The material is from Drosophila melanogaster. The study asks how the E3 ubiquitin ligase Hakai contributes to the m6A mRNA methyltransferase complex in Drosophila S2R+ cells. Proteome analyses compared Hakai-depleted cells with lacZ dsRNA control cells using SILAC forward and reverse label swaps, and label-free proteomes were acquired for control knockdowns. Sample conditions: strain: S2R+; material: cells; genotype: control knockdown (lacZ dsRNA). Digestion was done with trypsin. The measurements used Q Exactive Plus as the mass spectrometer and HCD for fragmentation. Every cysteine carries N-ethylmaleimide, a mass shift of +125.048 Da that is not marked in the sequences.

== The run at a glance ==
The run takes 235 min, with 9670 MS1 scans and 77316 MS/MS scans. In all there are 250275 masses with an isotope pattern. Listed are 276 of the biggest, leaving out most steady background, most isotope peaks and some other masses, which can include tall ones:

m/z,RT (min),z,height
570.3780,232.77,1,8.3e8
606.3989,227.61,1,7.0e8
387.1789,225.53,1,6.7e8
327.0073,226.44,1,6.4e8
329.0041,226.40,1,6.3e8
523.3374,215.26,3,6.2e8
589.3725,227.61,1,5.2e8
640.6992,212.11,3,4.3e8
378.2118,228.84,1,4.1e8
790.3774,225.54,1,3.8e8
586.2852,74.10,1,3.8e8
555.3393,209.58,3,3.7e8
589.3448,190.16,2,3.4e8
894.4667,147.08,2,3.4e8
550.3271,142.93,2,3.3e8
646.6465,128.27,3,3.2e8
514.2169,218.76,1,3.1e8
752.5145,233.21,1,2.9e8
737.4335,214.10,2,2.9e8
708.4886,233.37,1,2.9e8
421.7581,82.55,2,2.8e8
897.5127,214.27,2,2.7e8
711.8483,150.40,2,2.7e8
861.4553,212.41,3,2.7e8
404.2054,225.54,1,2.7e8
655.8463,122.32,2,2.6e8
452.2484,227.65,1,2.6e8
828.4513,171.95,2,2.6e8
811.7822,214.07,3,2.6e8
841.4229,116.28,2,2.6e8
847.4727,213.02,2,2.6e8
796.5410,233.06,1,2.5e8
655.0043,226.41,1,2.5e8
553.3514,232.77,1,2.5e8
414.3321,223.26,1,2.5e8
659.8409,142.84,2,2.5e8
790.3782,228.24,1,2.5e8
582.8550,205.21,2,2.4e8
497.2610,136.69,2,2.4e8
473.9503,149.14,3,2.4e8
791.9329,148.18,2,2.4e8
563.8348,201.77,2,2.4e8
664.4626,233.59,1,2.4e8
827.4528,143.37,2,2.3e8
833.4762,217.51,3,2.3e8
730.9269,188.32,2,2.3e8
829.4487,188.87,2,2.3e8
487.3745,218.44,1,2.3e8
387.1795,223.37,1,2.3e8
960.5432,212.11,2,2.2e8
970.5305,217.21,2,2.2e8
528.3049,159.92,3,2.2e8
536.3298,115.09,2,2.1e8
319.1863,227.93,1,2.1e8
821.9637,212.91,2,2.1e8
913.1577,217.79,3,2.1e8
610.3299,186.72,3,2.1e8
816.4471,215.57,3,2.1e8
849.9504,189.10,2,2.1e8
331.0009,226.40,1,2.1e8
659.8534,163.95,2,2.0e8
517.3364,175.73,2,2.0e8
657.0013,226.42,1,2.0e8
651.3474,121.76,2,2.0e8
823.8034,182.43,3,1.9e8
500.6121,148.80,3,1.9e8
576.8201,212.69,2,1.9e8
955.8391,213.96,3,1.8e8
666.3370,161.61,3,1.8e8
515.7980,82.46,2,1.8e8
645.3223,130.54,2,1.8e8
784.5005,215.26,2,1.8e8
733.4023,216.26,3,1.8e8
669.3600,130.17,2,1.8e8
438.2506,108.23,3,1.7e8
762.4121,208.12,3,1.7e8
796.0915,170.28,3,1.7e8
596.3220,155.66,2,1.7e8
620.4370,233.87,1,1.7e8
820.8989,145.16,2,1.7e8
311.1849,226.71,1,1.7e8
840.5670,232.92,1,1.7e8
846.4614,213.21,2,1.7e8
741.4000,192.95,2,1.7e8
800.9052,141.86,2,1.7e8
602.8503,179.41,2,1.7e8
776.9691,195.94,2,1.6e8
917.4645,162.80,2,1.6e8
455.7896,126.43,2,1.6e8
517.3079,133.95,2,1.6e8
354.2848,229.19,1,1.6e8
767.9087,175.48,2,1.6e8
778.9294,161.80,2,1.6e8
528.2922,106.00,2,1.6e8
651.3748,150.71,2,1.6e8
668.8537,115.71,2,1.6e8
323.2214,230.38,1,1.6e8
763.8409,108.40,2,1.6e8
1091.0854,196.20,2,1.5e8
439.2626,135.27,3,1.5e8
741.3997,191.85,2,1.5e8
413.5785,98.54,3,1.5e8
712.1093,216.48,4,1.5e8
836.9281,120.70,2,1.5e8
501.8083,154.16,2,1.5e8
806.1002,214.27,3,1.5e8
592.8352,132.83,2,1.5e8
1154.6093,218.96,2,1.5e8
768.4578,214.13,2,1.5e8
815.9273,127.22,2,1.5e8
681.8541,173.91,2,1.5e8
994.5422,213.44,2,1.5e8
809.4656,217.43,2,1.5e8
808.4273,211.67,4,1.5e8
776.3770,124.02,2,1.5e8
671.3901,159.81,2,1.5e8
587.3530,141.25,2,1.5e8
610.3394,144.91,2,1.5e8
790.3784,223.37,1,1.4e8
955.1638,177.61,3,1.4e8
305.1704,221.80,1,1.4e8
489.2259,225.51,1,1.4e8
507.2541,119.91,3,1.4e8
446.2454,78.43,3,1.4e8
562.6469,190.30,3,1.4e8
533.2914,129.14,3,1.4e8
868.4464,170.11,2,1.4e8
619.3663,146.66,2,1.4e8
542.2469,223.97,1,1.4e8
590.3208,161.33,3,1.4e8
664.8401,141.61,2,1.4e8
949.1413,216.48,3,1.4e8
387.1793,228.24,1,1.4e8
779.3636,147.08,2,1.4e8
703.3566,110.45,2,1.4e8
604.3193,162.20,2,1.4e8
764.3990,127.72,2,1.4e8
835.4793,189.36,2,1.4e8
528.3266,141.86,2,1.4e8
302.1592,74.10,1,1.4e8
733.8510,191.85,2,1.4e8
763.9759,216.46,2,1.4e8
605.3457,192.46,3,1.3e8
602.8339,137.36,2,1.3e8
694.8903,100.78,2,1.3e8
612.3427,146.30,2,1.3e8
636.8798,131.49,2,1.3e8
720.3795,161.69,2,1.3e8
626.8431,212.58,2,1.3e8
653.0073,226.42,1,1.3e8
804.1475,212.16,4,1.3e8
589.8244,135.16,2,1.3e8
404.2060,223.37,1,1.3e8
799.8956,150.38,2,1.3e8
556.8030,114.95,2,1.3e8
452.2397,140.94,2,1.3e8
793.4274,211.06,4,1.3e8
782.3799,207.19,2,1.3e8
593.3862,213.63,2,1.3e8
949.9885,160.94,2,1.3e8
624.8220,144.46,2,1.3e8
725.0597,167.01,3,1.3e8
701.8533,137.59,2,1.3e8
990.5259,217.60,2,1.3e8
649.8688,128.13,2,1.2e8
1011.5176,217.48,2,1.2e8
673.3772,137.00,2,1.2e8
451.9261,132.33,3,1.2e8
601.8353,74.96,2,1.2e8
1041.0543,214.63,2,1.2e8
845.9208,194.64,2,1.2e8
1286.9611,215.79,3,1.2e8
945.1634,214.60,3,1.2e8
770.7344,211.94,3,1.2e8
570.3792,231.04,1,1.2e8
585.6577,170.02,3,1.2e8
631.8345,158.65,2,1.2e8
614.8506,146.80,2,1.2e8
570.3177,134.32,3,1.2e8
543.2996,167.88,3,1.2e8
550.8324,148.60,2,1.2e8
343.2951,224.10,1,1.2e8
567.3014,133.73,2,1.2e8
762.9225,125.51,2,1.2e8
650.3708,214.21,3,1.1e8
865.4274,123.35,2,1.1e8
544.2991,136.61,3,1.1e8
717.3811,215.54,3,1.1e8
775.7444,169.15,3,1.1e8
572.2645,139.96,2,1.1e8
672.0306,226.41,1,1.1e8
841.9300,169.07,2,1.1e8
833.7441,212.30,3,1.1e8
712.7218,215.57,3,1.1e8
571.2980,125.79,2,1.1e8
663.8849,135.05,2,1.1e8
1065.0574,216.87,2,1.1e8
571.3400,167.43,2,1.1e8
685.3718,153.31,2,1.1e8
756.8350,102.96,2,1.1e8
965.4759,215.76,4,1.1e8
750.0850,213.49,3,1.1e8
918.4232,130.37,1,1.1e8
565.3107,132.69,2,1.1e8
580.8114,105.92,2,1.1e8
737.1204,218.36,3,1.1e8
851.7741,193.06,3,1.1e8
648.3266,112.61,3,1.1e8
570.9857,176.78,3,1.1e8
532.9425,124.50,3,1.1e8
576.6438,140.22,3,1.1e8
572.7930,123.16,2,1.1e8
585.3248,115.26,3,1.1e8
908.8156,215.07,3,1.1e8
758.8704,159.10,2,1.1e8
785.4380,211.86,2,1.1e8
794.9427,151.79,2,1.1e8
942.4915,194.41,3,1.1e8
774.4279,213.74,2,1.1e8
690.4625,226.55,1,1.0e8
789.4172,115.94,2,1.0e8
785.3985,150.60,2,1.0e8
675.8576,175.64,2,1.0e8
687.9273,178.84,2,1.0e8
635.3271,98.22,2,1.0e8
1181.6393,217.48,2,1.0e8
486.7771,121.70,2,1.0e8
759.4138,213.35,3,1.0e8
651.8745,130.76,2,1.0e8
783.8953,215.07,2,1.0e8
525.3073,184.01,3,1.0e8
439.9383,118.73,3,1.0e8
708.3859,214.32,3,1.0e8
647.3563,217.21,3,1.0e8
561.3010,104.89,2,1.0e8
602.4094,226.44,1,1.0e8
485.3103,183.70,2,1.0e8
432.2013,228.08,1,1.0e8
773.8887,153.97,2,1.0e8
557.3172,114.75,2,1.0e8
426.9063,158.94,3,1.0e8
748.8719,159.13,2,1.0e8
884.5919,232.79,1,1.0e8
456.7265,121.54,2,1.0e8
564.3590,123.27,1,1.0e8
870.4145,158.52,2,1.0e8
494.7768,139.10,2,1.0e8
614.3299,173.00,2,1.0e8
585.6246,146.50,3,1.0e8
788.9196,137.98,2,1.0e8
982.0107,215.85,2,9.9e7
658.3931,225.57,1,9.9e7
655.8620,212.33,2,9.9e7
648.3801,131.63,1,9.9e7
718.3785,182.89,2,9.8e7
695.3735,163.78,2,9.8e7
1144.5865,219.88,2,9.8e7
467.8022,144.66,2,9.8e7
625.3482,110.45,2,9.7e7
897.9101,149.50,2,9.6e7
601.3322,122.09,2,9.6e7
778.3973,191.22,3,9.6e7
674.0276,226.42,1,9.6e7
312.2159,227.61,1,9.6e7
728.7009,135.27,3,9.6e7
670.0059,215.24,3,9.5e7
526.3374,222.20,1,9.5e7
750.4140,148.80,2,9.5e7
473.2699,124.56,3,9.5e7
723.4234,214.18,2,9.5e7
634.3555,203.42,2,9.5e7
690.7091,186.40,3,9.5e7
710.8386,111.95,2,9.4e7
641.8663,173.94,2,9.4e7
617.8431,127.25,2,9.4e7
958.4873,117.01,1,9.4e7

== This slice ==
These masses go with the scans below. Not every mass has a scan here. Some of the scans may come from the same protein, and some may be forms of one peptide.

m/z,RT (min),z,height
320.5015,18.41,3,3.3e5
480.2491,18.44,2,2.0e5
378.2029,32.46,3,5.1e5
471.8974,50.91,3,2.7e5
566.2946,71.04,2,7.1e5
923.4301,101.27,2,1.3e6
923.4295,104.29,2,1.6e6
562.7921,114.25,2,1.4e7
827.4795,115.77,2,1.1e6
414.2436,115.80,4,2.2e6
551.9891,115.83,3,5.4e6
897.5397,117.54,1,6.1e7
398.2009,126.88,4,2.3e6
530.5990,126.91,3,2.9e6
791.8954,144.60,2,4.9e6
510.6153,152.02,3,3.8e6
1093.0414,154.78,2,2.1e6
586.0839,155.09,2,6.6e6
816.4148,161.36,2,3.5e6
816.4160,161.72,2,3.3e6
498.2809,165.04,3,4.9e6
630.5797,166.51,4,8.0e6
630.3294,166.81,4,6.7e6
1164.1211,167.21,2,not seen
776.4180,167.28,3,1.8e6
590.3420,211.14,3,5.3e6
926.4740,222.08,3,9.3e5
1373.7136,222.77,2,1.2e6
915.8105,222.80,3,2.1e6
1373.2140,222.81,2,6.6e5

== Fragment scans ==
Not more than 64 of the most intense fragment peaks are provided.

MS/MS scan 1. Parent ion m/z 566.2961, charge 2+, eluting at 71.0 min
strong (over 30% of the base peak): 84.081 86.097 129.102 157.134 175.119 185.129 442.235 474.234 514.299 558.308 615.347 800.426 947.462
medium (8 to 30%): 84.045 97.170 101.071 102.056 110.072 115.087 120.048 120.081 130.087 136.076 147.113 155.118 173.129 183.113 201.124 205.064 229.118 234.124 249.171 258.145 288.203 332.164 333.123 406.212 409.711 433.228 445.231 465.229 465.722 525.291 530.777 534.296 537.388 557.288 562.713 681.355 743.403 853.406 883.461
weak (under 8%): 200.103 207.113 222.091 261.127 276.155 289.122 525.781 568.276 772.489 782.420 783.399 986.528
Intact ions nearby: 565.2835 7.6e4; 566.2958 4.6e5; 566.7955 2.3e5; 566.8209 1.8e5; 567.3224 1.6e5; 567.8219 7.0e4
What each peak is: imm E-H2O (84.045) | imm L/I (86.097) | imm Q (101.071) | imm E (102.056) | a2 (157.134) | y1 (175.119) | b2 (185.129) | internal-M[Oxidation]G (205.064) | internal-LM[Oxidation] (261.127) | y2 (288.203) | b3 (332.164) | internal-M[Oxidation]GQ (333.123) | y8-CH4SO++ (442.235) | y8-H2O++ (465.229) | y8-NH3++ (465.722) | y8++ (474.234) | y4 (514.299) | y9++ (530.777) | precursor-CH4SO++ (534.296) | precursor-H2O++ (557.288) | y5 (615.347) | y6 (743.403) | y7-H2O (782.420) | y7-NH3 (783.399) | y7 (800.426) | y8-CH4SO (883.461) | y8 (947.462)
ID: ALM[Oxidation]GQTPELR
How sure: 99%
Other contenders: none

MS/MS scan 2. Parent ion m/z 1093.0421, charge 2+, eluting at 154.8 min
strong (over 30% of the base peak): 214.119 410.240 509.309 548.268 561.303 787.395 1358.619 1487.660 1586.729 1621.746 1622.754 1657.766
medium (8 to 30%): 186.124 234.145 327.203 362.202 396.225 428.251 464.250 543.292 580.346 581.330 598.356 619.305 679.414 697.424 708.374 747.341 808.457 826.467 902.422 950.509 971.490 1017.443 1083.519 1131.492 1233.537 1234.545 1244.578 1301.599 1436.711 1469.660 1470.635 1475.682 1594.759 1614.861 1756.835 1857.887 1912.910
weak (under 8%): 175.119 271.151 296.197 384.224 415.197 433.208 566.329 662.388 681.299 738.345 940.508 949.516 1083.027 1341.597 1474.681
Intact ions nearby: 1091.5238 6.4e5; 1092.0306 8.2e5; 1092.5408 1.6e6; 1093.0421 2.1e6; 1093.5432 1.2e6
What each peak is: a2 (186.124) | b2 (214.119) | y2 (234.145) | b3 (327.203) | y3 (362.202) | b4-H2O (410.240) | b4 (428.251) | b5-H2O (509.309) | y5 (548.268) | b6-H2O (580.346) | b6-NH3 (581.330) | b6 (598.356) | y6 (619.305) | b7-H2O (679.414) | b7 (697.424) | y8 (787.395) | b8-H2O (808.457) | b8 (826.467) | y9 (902.422) | b10 (940.508) | y10 (1017.443) | y11 (1131.492) | y12 (1244.578) | y13 (1301.599) | y14-NH3 (1341.597) | y14 (1358.619) | y15-H2O (1469.660) | y15-NH3 (1470.635) | y15 (1487.660) | y16 (1586.729) | y17 (1657.766) | y18 (1756.835) | y19 (1857.887)
ID: NVLTVAVEGGLNDDPAAGEQSK isolated at M+1
How sure: 99%
Other contenders: none

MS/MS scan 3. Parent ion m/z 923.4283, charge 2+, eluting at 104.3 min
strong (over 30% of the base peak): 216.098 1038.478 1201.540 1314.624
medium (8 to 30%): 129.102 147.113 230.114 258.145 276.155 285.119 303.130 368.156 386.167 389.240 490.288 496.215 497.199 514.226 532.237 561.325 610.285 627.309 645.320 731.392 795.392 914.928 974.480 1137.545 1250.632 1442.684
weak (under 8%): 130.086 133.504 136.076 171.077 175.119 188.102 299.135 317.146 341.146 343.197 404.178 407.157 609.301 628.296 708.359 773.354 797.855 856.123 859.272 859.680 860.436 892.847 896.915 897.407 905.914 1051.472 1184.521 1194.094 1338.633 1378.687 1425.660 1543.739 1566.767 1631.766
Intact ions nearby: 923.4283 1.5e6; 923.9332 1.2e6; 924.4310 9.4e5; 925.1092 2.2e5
What each peak is: y1-H2O (129.102) | y1-NH3 (130.086) | imm Y (136.076) | y1 (147.113) | a2 (188.102) | b2 (216.098) | internal-TQ (230.114) | y2-H2O (258.145) | y2 (276.155) | b3-H2O (285.119) | internal-STQ-H2O (299.135) | b3 (303.130) | internal-STQ (317.146) | internal-TQL (343.197) | b4-H2O (386.167) | y3 (389.240) | b4 (404.178) | internal-YNE (407.157) | y4 (490.288) | b5-H2O (514.226) | b5 (532.237) | y5 (561.325) | b6-H2O (627.309) | b6-NH3 (628.296) | b6 (645.320) | y6 (708.359) | y7-CH4SO (731.392) | y7 (795.392) | y8-CH4SO (860.436) | y9-CH4SO (974.480) | y9 (1038.478) | b9 (1051.472) | y10-CH4SO (1137.545) | y10-NH3 (1184.521) | y10 (1201.540) | y11-CH4SO (1250.632) | y11 (1314.624) | y12-CH4SO (1378.687) | y12-NH3 (1425.660) | y12 (1442.684) | y13 (1543.739) | y14-CH4SO (1566.767)
ID: TNSTQLYNESM[Oxidation]ATLEK
How sure: 99%
Other contenders: none

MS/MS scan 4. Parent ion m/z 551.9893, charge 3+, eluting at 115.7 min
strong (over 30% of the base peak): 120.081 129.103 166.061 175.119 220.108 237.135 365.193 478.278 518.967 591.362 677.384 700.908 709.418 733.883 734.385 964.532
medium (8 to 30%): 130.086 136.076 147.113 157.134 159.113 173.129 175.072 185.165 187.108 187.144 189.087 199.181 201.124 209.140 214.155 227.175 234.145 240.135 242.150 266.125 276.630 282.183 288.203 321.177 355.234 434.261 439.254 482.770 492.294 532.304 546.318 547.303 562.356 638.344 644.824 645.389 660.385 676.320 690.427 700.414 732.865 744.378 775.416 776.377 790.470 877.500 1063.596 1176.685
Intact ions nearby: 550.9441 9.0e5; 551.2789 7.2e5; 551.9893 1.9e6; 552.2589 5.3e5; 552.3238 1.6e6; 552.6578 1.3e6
What each peak is: y1-H2O (129.103) | y1-NH3 (130.086) | y1 (147.113) | internal-VS-CO (159.113) | internal-SL-CO (173.129) | internal-SS (175.072) | internal-VS (187.108) | internal-LL-CO (199.181) | internal-SL (201.124) | a2 (209.140) | internal-QL-CO (214.155) | internal-LL (227.175) | y2 (234.145) | b2 (237.135) | internal-QL (242.150) | internal-HQ (266.125) | y3 (321.177) | internal-QLL (355.234) | b3 (365.193) | y4 (434.261) | y8++ (439.254) | b4 (478.278) | y9++ (482.770) | internal-HQLL (492.294) | y14+++ (518.967) | y10++ (532.304) | precursor-NH3+++ (546.318) | y5 (562.356) | b5 (591.362) | y12++ (645.389) | y6 (677.384) | b6 (690.427) | y13-H2O++ (700.414) | y13-NH3++ (700.908) | y13++ (709.418) | y7 (790.470) | y8 (877.500) | y9 (964.532) | y10 (1063.596) | y11 (1176.685)
ID: VHQLLVSSLDKLSSK
How sure: 99%
Other contenders: none

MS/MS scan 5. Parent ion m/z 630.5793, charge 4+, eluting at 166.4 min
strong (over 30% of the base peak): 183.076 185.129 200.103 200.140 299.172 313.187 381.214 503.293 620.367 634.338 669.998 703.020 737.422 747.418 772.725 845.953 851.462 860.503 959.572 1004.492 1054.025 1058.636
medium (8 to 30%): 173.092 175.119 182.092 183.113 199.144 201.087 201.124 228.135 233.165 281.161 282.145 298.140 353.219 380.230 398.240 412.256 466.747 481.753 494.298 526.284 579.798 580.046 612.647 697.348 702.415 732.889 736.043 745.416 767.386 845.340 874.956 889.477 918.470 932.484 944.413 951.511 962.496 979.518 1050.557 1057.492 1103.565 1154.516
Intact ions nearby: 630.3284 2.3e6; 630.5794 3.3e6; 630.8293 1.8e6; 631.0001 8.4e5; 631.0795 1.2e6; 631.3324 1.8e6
What each peak is: b2 (185.129) | internal-AQV (299.172) | b3 (313.187) | internal-AQVV (398.240) | b4 (412.256) | y8-NH3++ (481.753) | b5-NH3 (494.298) | y16+++ (612.647) | y18+++ (669.998) | y19+++ (703.020) | y13++ (732.889) | y20+++ (736.043) | y6 (737.422) | y7 (851.462) | y15++ (874.956) | y16++ (918.470) | y8-NH3 (962.496) | y8 (979.518) | y18++ (1004.492) | y9 (1050.557) | y19++ (1054.025) | b20-NH3++ (1057.492) | y20++ (1103.565)
ID: LAQVVGDSHFTAELAQNSFDKLK isolated at M+1
How sure: 99%
Other contenders: none

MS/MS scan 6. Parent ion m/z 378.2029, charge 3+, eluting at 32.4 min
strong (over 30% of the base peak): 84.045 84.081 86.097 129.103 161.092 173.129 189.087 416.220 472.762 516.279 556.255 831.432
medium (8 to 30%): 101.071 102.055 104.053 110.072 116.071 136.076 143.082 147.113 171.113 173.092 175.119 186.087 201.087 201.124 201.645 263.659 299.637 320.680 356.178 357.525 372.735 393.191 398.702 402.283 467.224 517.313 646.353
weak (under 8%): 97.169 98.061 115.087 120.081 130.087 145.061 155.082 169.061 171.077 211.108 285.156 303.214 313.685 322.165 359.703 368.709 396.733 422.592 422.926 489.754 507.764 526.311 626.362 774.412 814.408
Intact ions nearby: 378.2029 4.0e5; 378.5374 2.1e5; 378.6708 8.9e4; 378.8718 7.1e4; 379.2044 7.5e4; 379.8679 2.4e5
What each peak is: imm E-H2O (84.045) | imm K-NH3 (84.081) | imm L/I (86.097) | imm Q (101.071) | imm E (102.055) | y1-H2O (129.103) | y1-NH3 (130.087) | y1 (147.113) | a2 (161.092) | b2-H2O (171.077) | internal-LG (171.113) | internal-SL-CO (173.129) | internal-GQ (186.087) | b2 (189.087) | internal-SL (201.124) | y3++ (201.645) | y2 (303.214) | y3 (402.283) | y7++ (416.220) | y8++ (472.762) | y9-NH3++ (507.764) | y9++ (516.279) | y4 (517.313) | y5 (646.353) | y6 (774.412) | y7-NH3 (814.408) | y7 (831.432)
ID: TSLGQEDVRK
How sure: 99%
Other contenders: none

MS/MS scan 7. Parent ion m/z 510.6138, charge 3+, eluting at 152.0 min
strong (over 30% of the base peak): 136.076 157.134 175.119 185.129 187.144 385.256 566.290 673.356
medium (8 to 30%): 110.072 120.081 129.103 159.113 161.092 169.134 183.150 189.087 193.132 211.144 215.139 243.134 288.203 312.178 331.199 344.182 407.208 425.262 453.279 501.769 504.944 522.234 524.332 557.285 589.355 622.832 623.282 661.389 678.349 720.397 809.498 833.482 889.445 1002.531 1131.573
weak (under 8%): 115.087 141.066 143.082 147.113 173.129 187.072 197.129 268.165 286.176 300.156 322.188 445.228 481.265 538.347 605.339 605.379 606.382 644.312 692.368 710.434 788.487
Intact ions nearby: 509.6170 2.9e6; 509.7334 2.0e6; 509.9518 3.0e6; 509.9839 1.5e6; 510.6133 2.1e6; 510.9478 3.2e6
What each peak is: imm H (110.072) | a2 (157.134) | y1 (175.119) | b2 (185.129) | internal-LT-CO (187.144) | internal-LT-H2O (197.129) | internal-LT (215.139) | internal-IE (243.134) | b3-H2O (268.165) | b3 (286.176) | y2 (312.178) | y5++ (331.199) | internal-TIE (344.182) | y3 (425.262) | y6++ (445.228) | y7++ (501.769) | y4 (524.332) | y8-H2O++ (557.285) | y8++ (566.290) | y9++ (622.832) | y5 (661.389) | y10++ (673.356) | y6 (889.445) | y7 (1002.531) | y8 (1131.573)
ID: ALTIELCHVLHR
How sure: 99%
Other contenders: none
Probably mixed in: IAHLLGLSVTDMTR, charge 3, m/z 509.62; its peaks: b3 (322.188) | y3 (407.208) | y4 (522.234) | b6 (605.379) | y5 (623.282)

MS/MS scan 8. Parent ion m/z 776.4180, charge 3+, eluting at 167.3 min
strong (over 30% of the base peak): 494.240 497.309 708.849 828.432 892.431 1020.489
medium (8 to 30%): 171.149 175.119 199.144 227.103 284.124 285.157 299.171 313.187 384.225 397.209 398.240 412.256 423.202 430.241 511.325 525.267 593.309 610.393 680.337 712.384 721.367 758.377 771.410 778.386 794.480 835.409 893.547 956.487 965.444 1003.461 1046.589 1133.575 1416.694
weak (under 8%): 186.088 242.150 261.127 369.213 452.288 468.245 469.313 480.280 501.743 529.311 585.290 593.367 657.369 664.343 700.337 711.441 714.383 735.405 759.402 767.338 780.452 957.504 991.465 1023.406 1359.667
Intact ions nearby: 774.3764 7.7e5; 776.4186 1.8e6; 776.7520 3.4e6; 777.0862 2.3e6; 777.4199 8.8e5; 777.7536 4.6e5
What each peak is: a2 (171.149) | y1 (175.119) | internal-NA (186.088) | b2 (199.144) | internal-PE (227.103) | internal-LQ (242.150) | internal-GPE (284.124) | internal-VNA (285.157) | internal-NAL (299.171) | b3 (313.187) | b4 (384.225) | internal-GPEL (397.209) | internal-VNAL (398.240) | internal-NALI (412.256) | y3 (423.202) | y4-CH4SO (430.241) | internal-PELQ (468.245) | a5 (469.313) | b5-NH3 (480.280) | y4 (494.240) | b5 (497.309) | y11-H2O++ (501.743) | internal-PELQG (525.267) | y5-CH4SO (529.311) | y5 (593.309) | b6-NH3 (593.367) | b6 (610.393) | y7-CH4SO (657.369) | y6 (664.343) | y14++ (680.337) | y15-NH3++ (700.337) | y15++ (708.849) | b7 (711.441) | y7 (721.367) | y16++ (758.377) | y9-CH4SO (771.410) | y8 (778.386) | b8-H2O (794.480) | y10-CH4SO (828.432) | y9 (835.409) | y10 (892.431) | b9-H2O (893.547) | y11-CH4SO (956.487) | y11-NH3 (1003.461) | y11 (1020.489) | y12 (1133.575) | y14 (1359.667) | y15 (1416.694)
ID: VVNALITTVGPELQGGGGAVATM[Oxidation]R
How sure: 99%
Other contenders: none

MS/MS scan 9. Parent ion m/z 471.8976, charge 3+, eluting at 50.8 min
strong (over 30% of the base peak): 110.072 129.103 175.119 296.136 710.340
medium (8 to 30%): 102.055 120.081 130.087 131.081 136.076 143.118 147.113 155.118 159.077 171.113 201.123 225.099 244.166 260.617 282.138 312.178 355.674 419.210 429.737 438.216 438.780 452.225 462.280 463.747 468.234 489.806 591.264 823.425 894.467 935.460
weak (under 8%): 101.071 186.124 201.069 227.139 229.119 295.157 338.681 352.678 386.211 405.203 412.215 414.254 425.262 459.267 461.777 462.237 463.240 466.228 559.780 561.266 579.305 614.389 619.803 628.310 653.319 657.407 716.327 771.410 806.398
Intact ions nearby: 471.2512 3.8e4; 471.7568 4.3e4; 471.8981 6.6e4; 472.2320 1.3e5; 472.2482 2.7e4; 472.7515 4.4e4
What each peak is: imm H (110.072) | a2 (131.081) | b2 (159.077) | y1 (175.119) | b5++ (260.617) | b3 (296.136) | y2 (312.178) | b7++ (352.678) | y5++ (355.674) | y6++ (412.215) | y10+++ (419.210) | y3 (425.262) | y11+++ (438.216) | precursor-NH3+++ (466.228) | y9++ (559.780) | b6 (591.264) | y10++ (628.310) | y4 (653.319) | y5 (710.340) | y6-NH3 (806.398) | y6 (823.425) | y7 (894.467)
ID: TGHSHALGCLHR
How sure: 99%
Other contenders: none

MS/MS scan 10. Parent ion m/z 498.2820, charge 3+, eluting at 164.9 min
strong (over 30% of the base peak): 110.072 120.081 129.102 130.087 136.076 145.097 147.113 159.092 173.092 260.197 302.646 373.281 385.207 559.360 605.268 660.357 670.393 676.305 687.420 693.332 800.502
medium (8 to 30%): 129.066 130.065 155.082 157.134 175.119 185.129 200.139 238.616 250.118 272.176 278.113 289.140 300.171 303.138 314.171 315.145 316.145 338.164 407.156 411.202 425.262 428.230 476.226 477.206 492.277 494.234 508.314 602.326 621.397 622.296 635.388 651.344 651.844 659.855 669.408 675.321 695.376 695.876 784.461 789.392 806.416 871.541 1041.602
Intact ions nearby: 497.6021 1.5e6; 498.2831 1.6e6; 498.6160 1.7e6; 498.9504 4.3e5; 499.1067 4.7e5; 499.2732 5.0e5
What each peak is: imm H (110.072) | y1-H2O (129.102) | y1-NH3 (130.087) | y1 (147.113) | internal-AL-CO (157.134) | imm W (159.092) | internal-AL (185.129) | b4-H2O++ (238.616) | y2 (260.197) | internal-WL-CO (272.176) | internal-WL (300.171) | b5-H2O++ (302.646) | b5-NH3++ (303.138) | internal-QW (315.145) | b6-H2O++ (338.164) | y3 (373.281) | internal-LQW (428.230) | b4-H2O (476.226) | b4-NH3 (477.206) | precursor-H2O+++ (492.277) | b4 (494.234) | y4 (559.360) | b5-NH3 (605.268) | b5 (622.296) | y5-NH3 (670.393) | b6-H2O (675.321) | b6-NH3 (676.305) | y5 (687.420) | b6 (693.332) | b7-NH3 (789.392) | y6 (800.502) | b7 (806.416) | y7 (871.541)
ID: QLHDQALQWLLK
How sure: 99%
Other contenders: none

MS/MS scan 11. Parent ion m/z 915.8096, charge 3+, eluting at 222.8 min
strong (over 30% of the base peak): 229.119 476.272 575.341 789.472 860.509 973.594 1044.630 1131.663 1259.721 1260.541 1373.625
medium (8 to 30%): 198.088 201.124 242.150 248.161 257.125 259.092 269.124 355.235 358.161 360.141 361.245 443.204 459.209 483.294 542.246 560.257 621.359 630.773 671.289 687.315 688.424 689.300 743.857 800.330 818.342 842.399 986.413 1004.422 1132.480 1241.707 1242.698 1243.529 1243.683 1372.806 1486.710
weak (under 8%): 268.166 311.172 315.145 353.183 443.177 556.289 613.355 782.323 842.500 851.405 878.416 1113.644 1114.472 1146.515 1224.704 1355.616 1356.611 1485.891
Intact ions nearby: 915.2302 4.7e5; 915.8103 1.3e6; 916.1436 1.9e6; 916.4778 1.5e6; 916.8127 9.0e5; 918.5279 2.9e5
What each peak is: a2 (201.124) | b2 (229.119) | internal-QL (242.150) | y2 (248.161) | internal-QQ (257.125) | internal-EE (259.092) | internal-WQ (315.145) | internal-QLL (355.235) | b3 (358.161) | internal-EET (360.141) | y3 (361.245) | internal-WQQ (443.204) | b4 (459.209) | y4 (476.272) | internal-QQLL (483.294) | b5-H2O (542.246) | internal-WQQL (556.289) | b5 (560.257) | y5 (575.341) | y12-H2O++ (621.359) | b6-H2O (671.289) | y6 (688.424) | b6 (689.300) | y7 (789.472) | b7-H2O (800.330) | b7 (818.342) | y8-H2O (842.500) | y8 (860.509) | y9 (973.594) | b8-H2O (986.413) | b8 (1004.422) | y10 (1044.630) | y11-H2O (1113.644) | b9-H2O (1114.472) | y11 (1131.663) | b9 (1132.480) | y12-H2O (1241.707) | y12-NH3 (1242.698) | y12 (1259.721) | b10 (1260.541) | b11-H2O (1355.616) | b11-H2O 13C (1356.611) | y13 (1372.806) | b11 (1373.625) | y14 (1485.891) | b12 (1486.710)
ID: VEETTEEWQQLLQSALATIVDLTK
How sure: 99%
Other contenders: none

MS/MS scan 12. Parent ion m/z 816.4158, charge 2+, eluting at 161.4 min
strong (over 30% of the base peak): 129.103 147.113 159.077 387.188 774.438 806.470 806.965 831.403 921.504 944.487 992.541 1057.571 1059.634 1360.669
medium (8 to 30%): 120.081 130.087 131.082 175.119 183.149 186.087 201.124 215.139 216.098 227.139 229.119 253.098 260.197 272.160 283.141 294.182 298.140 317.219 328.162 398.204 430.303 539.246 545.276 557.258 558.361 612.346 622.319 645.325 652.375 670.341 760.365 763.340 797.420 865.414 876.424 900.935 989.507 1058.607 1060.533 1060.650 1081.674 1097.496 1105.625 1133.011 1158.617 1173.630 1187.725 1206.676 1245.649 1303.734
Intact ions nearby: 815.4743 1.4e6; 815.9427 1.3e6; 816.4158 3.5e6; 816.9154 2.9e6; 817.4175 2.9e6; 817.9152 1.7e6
What each peak is: y1-H2O (129.103) | y1-NH3 (130.087) | a2 (131.082) | y1 (147.113) | b2 (159.077) | b3 (272.160) | y3 (317.219) | b4 (387.188) | y4 (545.276) | b6-H2O (557.258) | b7-H2O (670.341) | y6 (760.365) | y7 (831.403) | y8 (944.487) | y9 (1057.571) | y10 (1158.617) | y11 (1245.649) | y12 (1360.669)
ID: SAIDSTILANTCAVK
How sure: 99%
Other contenders: none

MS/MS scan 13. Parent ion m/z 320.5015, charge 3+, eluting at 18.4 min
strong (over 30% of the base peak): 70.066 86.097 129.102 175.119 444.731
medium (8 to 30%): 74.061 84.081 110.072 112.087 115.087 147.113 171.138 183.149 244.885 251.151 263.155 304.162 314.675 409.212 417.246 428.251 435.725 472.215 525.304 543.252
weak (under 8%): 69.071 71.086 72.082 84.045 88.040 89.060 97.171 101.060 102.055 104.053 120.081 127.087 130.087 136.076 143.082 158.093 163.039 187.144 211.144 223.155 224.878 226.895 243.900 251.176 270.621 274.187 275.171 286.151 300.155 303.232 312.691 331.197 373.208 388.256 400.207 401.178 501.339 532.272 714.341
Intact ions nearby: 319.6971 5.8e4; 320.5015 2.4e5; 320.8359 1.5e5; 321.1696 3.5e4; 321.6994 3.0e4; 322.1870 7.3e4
What each peak is: imm E-H2O (84.045) | imm L/I (86.097) | imm D (88.040) | imm E (102.055) | imm R-NH3 (112.087) | a2 (115.087) | b2 (143.082) | y1-NH3 (158.093) | y1 (175.119) | y2-H2O (286.151) | y2 (304.162) | y6-H2O++ (400.207) | internal-RED (401.178) | y6++ (409.212) | y3 (417.246) | y7-H2O++ (435.725) | y7++ (444.731) | internal-ARED (472.215) | y4 (532.272) | b5 (543.252)
ID: AAREDLER
How sure: 99%
Other contenders: none

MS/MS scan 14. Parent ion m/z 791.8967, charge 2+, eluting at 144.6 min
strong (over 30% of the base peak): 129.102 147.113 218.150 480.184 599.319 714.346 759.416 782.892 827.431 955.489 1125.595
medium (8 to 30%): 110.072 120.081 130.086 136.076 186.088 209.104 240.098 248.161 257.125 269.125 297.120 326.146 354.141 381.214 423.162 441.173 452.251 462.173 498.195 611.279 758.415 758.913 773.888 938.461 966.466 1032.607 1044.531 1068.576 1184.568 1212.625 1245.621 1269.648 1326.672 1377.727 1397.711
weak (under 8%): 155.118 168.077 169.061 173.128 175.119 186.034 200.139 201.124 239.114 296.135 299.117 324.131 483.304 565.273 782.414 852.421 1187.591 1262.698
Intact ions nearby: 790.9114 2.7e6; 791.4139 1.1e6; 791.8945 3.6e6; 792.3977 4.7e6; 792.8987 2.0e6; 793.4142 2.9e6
What each peak is: imm F (120.081) | y1-H2O (129.102) | y1-NH3 (130.086) | imm Y (136.076) | y1 (147.113) | b2-H2O (168.077) | b2-NH3 (169.061) | b2 (186.088) | y2-H2O (200.139) | y2-NH3 (201.124) | y2 (218.150) | b3-H2O (239.114) | b3-NH3 (240.098) | b3 (257.125) | b4-H2O (296.135) | b4-NH3 (297.120) | b5-NH3 (354.141) | y3 (381.214) | b6-NH3 (441.173) | y4 (452.251) | b7-NH3 (498.195) | y5 (599.319) | b8-NH3 (611.279) | y6 (714.346) | precursor-H2O++ (782.892) | y7 (827.431) | b10-NH3 (852.421) | y8-NH3 (938.461) | y8 (955.489) | b11-H2O (966.466) | y9 (1068.576) | y10 (1125.595) | b13-H2O (1184.568) | y11 (1212.625) | y12 (1269.648) | y13 (1326.672) | y14 (1397.711)
ID: QGAGGSGLQLDFAYAK
How sure: 99%
Other contenders: none

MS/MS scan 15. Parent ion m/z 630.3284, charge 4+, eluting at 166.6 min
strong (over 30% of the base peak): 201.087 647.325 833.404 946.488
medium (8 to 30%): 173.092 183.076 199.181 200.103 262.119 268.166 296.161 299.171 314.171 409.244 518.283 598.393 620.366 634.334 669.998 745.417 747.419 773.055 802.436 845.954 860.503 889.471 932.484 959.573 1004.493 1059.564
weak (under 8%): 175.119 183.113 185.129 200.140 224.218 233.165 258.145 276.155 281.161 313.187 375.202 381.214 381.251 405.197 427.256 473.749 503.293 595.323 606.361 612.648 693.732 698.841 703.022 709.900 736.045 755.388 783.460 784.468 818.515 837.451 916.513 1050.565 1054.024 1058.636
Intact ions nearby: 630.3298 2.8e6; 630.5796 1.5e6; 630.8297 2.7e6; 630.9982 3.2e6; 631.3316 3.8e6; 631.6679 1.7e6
What each peak is: b2 (185.129) | b3-NH3 (296.161) | b3 (313.187) | y16+++ (612.648) | y18+++ (669.998) | y19+++ (703.022) | y20+++ (736.045) | y18++ (1004.493) | y9 (1050.565) | y19++ (1054.024)
ID: LAQVVGDSHFTAELAQNSFDKLK
How sure: 40%
Other contenders: none of these, probability 60%

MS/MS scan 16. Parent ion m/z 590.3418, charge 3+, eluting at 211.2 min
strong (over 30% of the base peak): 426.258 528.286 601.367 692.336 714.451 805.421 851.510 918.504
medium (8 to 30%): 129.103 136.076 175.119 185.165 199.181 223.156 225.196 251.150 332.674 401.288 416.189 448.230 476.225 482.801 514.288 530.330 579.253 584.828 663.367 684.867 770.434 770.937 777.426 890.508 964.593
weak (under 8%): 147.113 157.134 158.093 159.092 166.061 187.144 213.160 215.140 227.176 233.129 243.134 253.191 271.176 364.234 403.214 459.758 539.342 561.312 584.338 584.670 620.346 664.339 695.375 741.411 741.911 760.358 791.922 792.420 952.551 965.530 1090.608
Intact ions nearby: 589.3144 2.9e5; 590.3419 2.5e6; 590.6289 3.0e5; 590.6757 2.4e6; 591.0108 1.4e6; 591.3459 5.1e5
What each peak is: imm Y (136.076) | y1-NH3 (158.093) | y1 (175.119) | internal-LI-CO (199.181) | internal-EL-CO (215.140) | internal-LH-CO (223.156) | internal-LI (227.176) | internal-EL (243.134) | internal-LH (251.150) | y2-NH3 (271.176) | internal-ILH (364.234) | y3 (401.288) | b7++ (403.214) | b4 (416.189) | y7++ (426.258) | b8++ (459.758) | y8++ (482.801) | b9++ (528.286) | y4 (530.330) | y9++ (539.342) | b5 (579.253) | precursor-H2O+++ (584.338) | precursor-NH3+++ (584.670) | b10++ (584.828) | y5 (601.367) | b11++ (620.346) | a6 (664.339) | b12++ (684.867) | b6 (692.336) | y6 (714.451) | b13++ (741.411) | b13++ 13C (741.911) | a7 (777.426) | b7 (805.421) | y7 (851.510) | a8 (890.508) | b8 (918.504) | y8 (964.593)
ID: SRGDYLILHLAELIR
How sure: 99%
Other contenders: none

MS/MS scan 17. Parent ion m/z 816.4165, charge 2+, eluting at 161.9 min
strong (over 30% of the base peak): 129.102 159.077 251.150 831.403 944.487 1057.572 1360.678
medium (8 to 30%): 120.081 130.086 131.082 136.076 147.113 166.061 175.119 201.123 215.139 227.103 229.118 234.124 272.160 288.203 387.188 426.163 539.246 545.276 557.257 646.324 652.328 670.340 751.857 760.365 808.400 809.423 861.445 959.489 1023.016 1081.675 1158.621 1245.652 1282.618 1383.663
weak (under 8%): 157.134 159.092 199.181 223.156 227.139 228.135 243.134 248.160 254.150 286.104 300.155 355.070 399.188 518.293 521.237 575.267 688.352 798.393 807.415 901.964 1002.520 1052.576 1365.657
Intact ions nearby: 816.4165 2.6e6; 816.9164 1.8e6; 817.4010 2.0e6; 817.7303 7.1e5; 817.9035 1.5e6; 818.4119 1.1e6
Same precursor as scan 12. The peaks in common include that scan's y4, y6, y7, y8, y9, y10, y11 and y12.
What each peak is: y1-H2O (129.102) | y1-NH3 (130.086) | a2 (131.082) | y1 (147.113) | b2 (159.077) | internal-ID-CO (201.123) | internal-TI (215.139) | internal-ID (229.118) | b3-H2O (254.150) | b3 (272.160) | internal-AID (300.155) | b4 (387.188) | y4 (545.276) | b6-H2O (557.257) | b6 (575.267) | y5 (646.324) | b7-H2O (670.340) | b7 (688.352) | y6 (760.365) | precursor-H2O++ (807.415) | y7 (831.403) | y8 (944.487) | y9 (1057.572) | y10 (1158.621) | y11 (1245.652) | y12 (1360.678)
ID: SAIDSTILANTCAVK
How sure: 99%
Other contenders: none

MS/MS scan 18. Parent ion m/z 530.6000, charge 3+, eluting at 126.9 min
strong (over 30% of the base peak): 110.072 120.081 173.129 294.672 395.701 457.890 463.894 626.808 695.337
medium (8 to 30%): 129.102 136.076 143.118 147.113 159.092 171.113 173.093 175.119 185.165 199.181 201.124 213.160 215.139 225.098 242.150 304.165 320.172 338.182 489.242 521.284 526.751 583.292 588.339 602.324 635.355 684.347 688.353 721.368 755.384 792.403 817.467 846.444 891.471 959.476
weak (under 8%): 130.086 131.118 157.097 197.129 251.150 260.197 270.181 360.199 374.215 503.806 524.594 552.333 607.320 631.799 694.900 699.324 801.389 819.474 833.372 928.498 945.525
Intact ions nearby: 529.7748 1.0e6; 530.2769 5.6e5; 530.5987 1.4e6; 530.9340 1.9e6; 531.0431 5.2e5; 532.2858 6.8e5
What each peak is: imm H (110.072) | imm F (120.081) | imm W (159.092) | a2 (173.129) | y1 (175.119) | b2 (201.124) | internal-HS (225.098) | internal-LH (251.150) | y4++ (294.672) | b3-H2O (320.172) | b3 (338.182) | y6++ (395.701) | y11+++ (463.894) | precursor-H2O+++ (524.594) | y8++ (526.751) | y9++ (583.292) | y4 (588.339) | y10++ (626.808) | y11++ (695.337)
ID: SLHSIFDSDWARR
How sure: 99%
Other contenders: none

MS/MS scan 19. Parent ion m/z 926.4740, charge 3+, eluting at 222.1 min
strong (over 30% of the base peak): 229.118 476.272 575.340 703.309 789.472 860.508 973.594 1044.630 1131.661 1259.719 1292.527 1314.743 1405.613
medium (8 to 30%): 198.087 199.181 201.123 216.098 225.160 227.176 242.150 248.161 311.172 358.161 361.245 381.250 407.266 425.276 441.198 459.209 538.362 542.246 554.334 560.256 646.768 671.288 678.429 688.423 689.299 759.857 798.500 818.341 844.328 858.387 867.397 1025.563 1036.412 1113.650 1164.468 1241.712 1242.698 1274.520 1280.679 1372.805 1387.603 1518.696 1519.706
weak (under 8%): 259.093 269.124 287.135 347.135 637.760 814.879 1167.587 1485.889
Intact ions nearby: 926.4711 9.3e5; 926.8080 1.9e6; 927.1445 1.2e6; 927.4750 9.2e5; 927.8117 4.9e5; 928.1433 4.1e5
Against scan 11, this peptide measures about 31.99 Da heavier. The peaks in common include that scan's y7, y8, y9, y10, y11, y12, y13 and y14. Shifted by that mass: that scan's b8 to 1036.412, b9 to 1164.468, b10 to 1292.527, b11 to 1405.613, b12 to 1518.696.
What each peak is: internal-QS-H2O (198.087) | internal-LL-CO (199.181) | a2 (201.123) | internal-QS (216.098) | internal-LL (227.176) | b2 (229.118) | internal-QL (242.150) | y2 (248.161) | internal-EE (259.093) | internal-QSA-H2O (269.124) | internal-QSA (287.135) | internal-W[Dioxidation]Q (347.135) | b3 (358.161) | y3 (361.245) | b4-H2O (441.198) | b4 (459.209) | y4 (476.272) | b5-H2O (542.246) | b5 (560.256) | y5 (575.340) | b6-H2O (671.288) | y6 (688.423) | b6 (689.299) | y7 (789.472) | b7 (818.341) | y8 (860.508) | y9 (973.594) | b8 (1036.412) | y10 (1044.630) | y11-H2O (1113.650) | y11 (1131.661) | b9 (1164.468) | y12-H2O (1241.712) | y12-NH3 (1242.698) | y12 (1259.719) | b10-H2O (1274.520) | b10 (1292.527) | y13 (1372.805) | b11-H2O (1387.603) | b11 (1405.613) | y14 (1485.889) | b12 (1518.696) | b12 13C (1519.706)
ID: VEETTEEW[Dioxidation]QQLLQSALATIVDLTK
How sure: 90%
Other contenders: none

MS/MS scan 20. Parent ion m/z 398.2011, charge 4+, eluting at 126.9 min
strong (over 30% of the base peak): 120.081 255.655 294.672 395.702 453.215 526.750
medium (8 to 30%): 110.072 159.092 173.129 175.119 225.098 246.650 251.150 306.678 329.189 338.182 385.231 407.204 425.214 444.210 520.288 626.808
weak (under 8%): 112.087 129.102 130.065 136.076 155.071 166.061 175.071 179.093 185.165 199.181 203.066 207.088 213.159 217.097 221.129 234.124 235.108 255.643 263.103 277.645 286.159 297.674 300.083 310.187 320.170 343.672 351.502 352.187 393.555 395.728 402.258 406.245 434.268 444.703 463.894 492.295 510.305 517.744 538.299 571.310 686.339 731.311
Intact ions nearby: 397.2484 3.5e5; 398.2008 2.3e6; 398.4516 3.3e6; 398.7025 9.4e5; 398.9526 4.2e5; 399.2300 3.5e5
Same neutral mass as scan 18, at another charge and at about the same time. Recurring here: that scan's b3, y1, y4++, y6++, y8++, y10++ and y11+++.
What each peak is: imm H (110.072) | imm R-NH3 (112.087) | imm F (120.081) | imm W (159.092) | a2 (173.129) | internal-DS-CO (175.071) | y1 (175.119) | internal-DS (203.066) | internal-HS-H2O (207.088) | internal-HS (225.098) | internal-FD-CO (235.108) | internal-LH (251.150) | internal-FD (263.103) | y4-NH3++ (286.159) | y4++ (294.672) | a3 (310.187) | b3-H2O (320.170) | b3 (338.182) | y5-NH3++ (343.672) | y8+++ (351.502) | y5++ (352.187) | y3-NH3 (385.231) | y6++ (395.702) | y3 (402.258) | b4-H2O (407.204) | b4 (425.214) | y7-NH3++ (444.703) | y7++ (453.215) | y11+++ (463.894) | a5 (510.305) | y8-H2O++ (517.744) | b5-H2O (520.288) | y8++ (526.750) | b5 (538.299) | y4-NH3 (571.310) | y10++ (626.808) | y5-NH3 (686.339)
ID: SLHSIFDSDWARR
How sure: 99%
Other contenders: none

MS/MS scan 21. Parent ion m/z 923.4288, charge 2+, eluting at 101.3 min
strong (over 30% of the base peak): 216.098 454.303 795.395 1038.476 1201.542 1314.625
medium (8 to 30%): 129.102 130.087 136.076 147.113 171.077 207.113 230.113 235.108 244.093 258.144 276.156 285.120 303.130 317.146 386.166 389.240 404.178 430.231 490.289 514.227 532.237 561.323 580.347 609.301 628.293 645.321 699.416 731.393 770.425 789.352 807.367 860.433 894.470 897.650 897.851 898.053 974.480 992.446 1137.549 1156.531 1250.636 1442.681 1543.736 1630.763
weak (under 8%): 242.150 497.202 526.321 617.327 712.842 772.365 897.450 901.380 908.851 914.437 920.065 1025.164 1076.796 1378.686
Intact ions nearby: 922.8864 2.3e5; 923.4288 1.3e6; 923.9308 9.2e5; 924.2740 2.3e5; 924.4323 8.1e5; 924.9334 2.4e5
The same precursor as scan 3, but 3 min earlier. Shared peaks include that scan's y4, y5, y7, y9, y10, y11, y12 and y13.
What each peak is: y1-H2O (129.102) | y1-NH3 (130.087) | imm Y (136.076) | y1 (147.113) | b2 (216.098) | internal-TQ (230.113) | internal-QL (242.150) | internal-NE (244.093) | y2-H2O (258.144) | y2 (276.156) | b3-H2O (285.120) | b3 (303.130) | internal-STQ (317.146) | b4-H2O (386.166) | y3 (389.240) | b4 (404.178) | internal-STQL (430.231) | y4 (490.289) | b5-H2O (514.227) | b5 (532.237) | y5 (561.323) | a6 (617.327) | b6-NH3 (628.293) | b6 (645.321) | y12-H2O++ (712.842) | y7-CH4SO (731.393) | y13++ (772.365) | y7 (795.395) | y14-NH3++ (807.367) | y8-CH4SO (860.433) | y9-CH4SO (974.480) | y9 (1038.476) | y10-CH4SO (1137.549) | y10 (1201.542) | y11-CH4SO (1250.636) | y11 (1314.625) | y12-CH4SO (1378.686) | y12 (1442.681) | y13 (1543.736) | y14 (1630.763)
ID: TNSTQLYNESM[Oxidation]ATLEK
How sure: 99%
Other contenders: none

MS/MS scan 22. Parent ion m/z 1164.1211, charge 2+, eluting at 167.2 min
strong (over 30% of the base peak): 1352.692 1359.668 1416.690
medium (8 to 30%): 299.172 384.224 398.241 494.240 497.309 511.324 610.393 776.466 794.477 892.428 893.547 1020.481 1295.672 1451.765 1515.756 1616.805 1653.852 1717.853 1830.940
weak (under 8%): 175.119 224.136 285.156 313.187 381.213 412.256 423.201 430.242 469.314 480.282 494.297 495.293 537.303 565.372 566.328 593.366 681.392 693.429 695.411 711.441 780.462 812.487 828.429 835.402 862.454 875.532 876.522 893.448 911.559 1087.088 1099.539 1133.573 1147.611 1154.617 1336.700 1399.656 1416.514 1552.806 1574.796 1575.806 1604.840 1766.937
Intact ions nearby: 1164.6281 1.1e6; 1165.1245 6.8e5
The same neutral mass as scan 8, in a different charge state and at about the same time. Recurring here: scan 8's y3, y4, y9, y10, y11, y12, y14 and y15.
What each peak is: y1 (175.119) | internal-VNA (285.156) | internal-NAL (299.172) | b3 (313.187) | b4 (384.224) | internal-VNAL (398.241) | internal-NALI (412.256) | y3 (423.201) | y4-CH4SO (430.242) | a5 (469.314) | b5-NH3 (480.282) | y4 (494.240) | b5 (497.309) | b6-NH3 (593.366) | b6 (610.393) | b7-H2O (693.429) | b7 (711.441) | b8-H2O (794.477) | b8 (812.487) | y10-CH4SO (828.429) | y9 (835.402) | y10 (892.428) | b9-H2O (893.547) | b9 (911.559) | y11 (1020.481) | y12 (1133.573) | y14-CH4SO (1295.672) | y15-CH4SO (1352.692) | y14 (1359.668) | y15-NH3 (1399.656) | y15 (1416.690) | y16-CH4SO (1451.765) | y16 (1515.756) | y17-CH4SO (1552.806) | y17 (1616.805) | y18-CH4SO (1653.852) | y18 (1717.853) | y19-CH4SO (1766.937) | y19 (1830.940)
ID: VVNALITTVGPELQGGGGAVATM[Oxidation]R
How sure: 99%
Other contenders: none

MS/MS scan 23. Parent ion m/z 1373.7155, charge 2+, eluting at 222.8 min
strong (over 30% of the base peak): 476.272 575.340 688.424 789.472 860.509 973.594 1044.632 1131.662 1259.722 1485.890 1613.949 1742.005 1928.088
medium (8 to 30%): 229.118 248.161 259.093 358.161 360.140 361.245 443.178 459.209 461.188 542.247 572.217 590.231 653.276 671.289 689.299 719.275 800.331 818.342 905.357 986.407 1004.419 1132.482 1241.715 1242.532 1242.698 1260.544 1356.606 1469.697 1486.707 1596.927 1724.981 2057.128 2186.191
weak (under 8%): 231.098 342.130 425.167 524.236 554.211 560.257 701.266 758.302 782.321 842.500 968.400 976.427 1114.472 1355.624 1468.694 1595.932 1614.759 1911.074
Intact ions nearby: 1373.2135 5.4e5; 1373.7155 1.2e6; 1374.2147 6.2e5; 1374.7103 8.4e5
What each peak is: b2 (229.118) | internal-ET (231.098) | y2 (248.161) | internal-EE (259.093) | internal-EET-H2O (342.130) | b3 (358.161) | internal-EET (360.140) | y3 (361.245) | b4 (459.209) | internal-EETT (461.188) | y4 (476.272) | b5-H2O (542.247) | b5 (560.257) | y5 (575.340) | b6-H2O (671.289) | y6 (688.424) | b6 (689.299) | y7 (789.472) | b7-H2O (800.331) | b7 (818.342) | y8-H2O (842.500) | y8 (860.509) | y9 (973.594) | a8 (976.427) | b8-H2O (986.407) | b8 (1004.419) | y10 (1044.632) | b9-H2O (1114.472) | y11 (1131.662) | b9 (1132.482) | y12-H2O (1241.715) | b10-H2O (1242.532) | y12-NH3 (1242.698) | y12 (1259.722) | b10 (1260.544) | b11-H2O (1355.624) | b11-NH3 (1356.606) | b12-H2O (1468.694) | b12-H2O 13C (1469.697) | y14 (1485.890) | b12 (1486.707) | y15-H2O (1595.932) | y15-NH3 (1596.927) | y15 (1613.949) | b13 (1614.759) | y16-NH3 (1724.981) | y16 (1742.005) | y17-NH3 (1911.074) | y17 (1928.088) | y18 (2057.128)
ID: VEETTEEWQQLLQSALATIVDLTK isolated at M+1
How sure: 99%
Other contenders: none

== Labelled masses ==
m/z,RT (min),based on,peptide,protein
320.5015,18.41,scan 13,AAREDLER,Heatr5
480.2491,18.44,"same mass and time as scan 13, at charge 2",AAREDLER,Heatr5
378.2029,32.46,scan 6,TSLGQEDVRK,Heatr5
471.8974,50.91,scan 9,TGHSHALGCLHR,Heatr5
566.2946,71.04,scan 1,ALM[Oxidation]GQTPELR,Heatr5
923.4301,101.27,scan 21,TNSTQLYNESM[Oxidation]ATLEK,Heatr5
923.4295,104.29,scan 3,TNSTQLYNESM[Oxidation]ATLEK,Heatr5
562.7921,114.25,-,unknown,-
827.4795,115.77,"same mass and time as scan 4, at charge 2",VHQLLVSSLDKLSSK,Heatr5
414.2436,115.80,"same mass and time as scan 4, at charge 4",VHQLLVSSLDKLSSK,Heatr5
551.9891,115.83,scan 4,VHQLLVSSLDKLSSK,Heatr5
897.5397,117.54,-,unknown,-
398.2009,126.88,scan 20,SLHSIFDSDWARR,Heatr5
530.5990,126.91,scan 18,SLHSIFDSDWARR,Heatr5
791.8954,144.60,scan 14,QGAGGSGLQLDFAYAK,Heatr5
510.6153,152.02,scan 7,ALTIELCHVLHR,Heatr5
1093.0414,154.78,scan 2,NVLTVAVEGGLNDDPAAGEQSK isolated at M+1,Heatr5
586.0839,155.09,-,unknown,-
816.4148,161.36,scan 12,SAIDSTILANTCAVK,Heatr5
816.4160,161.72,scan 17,SAIDSTILANTCAVK,Heatr5
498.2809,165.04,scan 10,QLHDQALQWLLK,Heatr5
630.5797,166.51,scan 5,LAQVVGDSHFTAELAQNSFDKLK isolated at M+1,Heatr5
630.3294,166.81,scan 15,LAQVVGDSHFTAELAQNSFDKLK (only a guess),"Heatr5, if the peptide is right"
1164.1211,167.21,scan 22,VVNALITTVGPELQGGGGAVATM[Oxidation]R,Heatr5
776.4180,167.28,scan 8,VVNALITTVGPELQGGGGAVATM[Oxidation]R,Heatr5
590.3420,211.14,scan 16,SRGDYLILHLAELIR,Heatr5
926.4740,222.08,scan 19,VEETTEEW[Dioxidation]QQLLQSALATIVDLTK,Heatr5
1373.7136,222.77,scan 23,VEETTEEWQQLLQSALATIVDLTK isolated at M+1,Heatr5
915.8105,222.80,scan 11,VEETTEEWQQLLQSALATIVDLTK,Heatr5
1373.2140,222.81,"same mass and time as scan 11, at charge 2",VEETTEEWQQLLQSALATIVDLTK,Heatr5

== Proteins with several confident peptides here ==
- Scans 1, 2, 3, 4, 5, 6, 7, 8, 9, 10, 11, 12, 13, 14, 16, 17, 18, 19, 20, 21, 22 and 23: 16 peptides of HEAT repeat-containing protein 5A (Heatr5, A0A0B4KGF6). These scans cover residues 942-951, 979-1001, 1010-1021, 1102-1125, 1268-1289, 1367-1381, 1472-1502, 1689-1701, 1708-1719, 1743-1750, 1803-1818, 1878-1892, 1909-1932, 2095-2106 and 2117-2126 of its 2172 residues. Scan 15 may belong here too.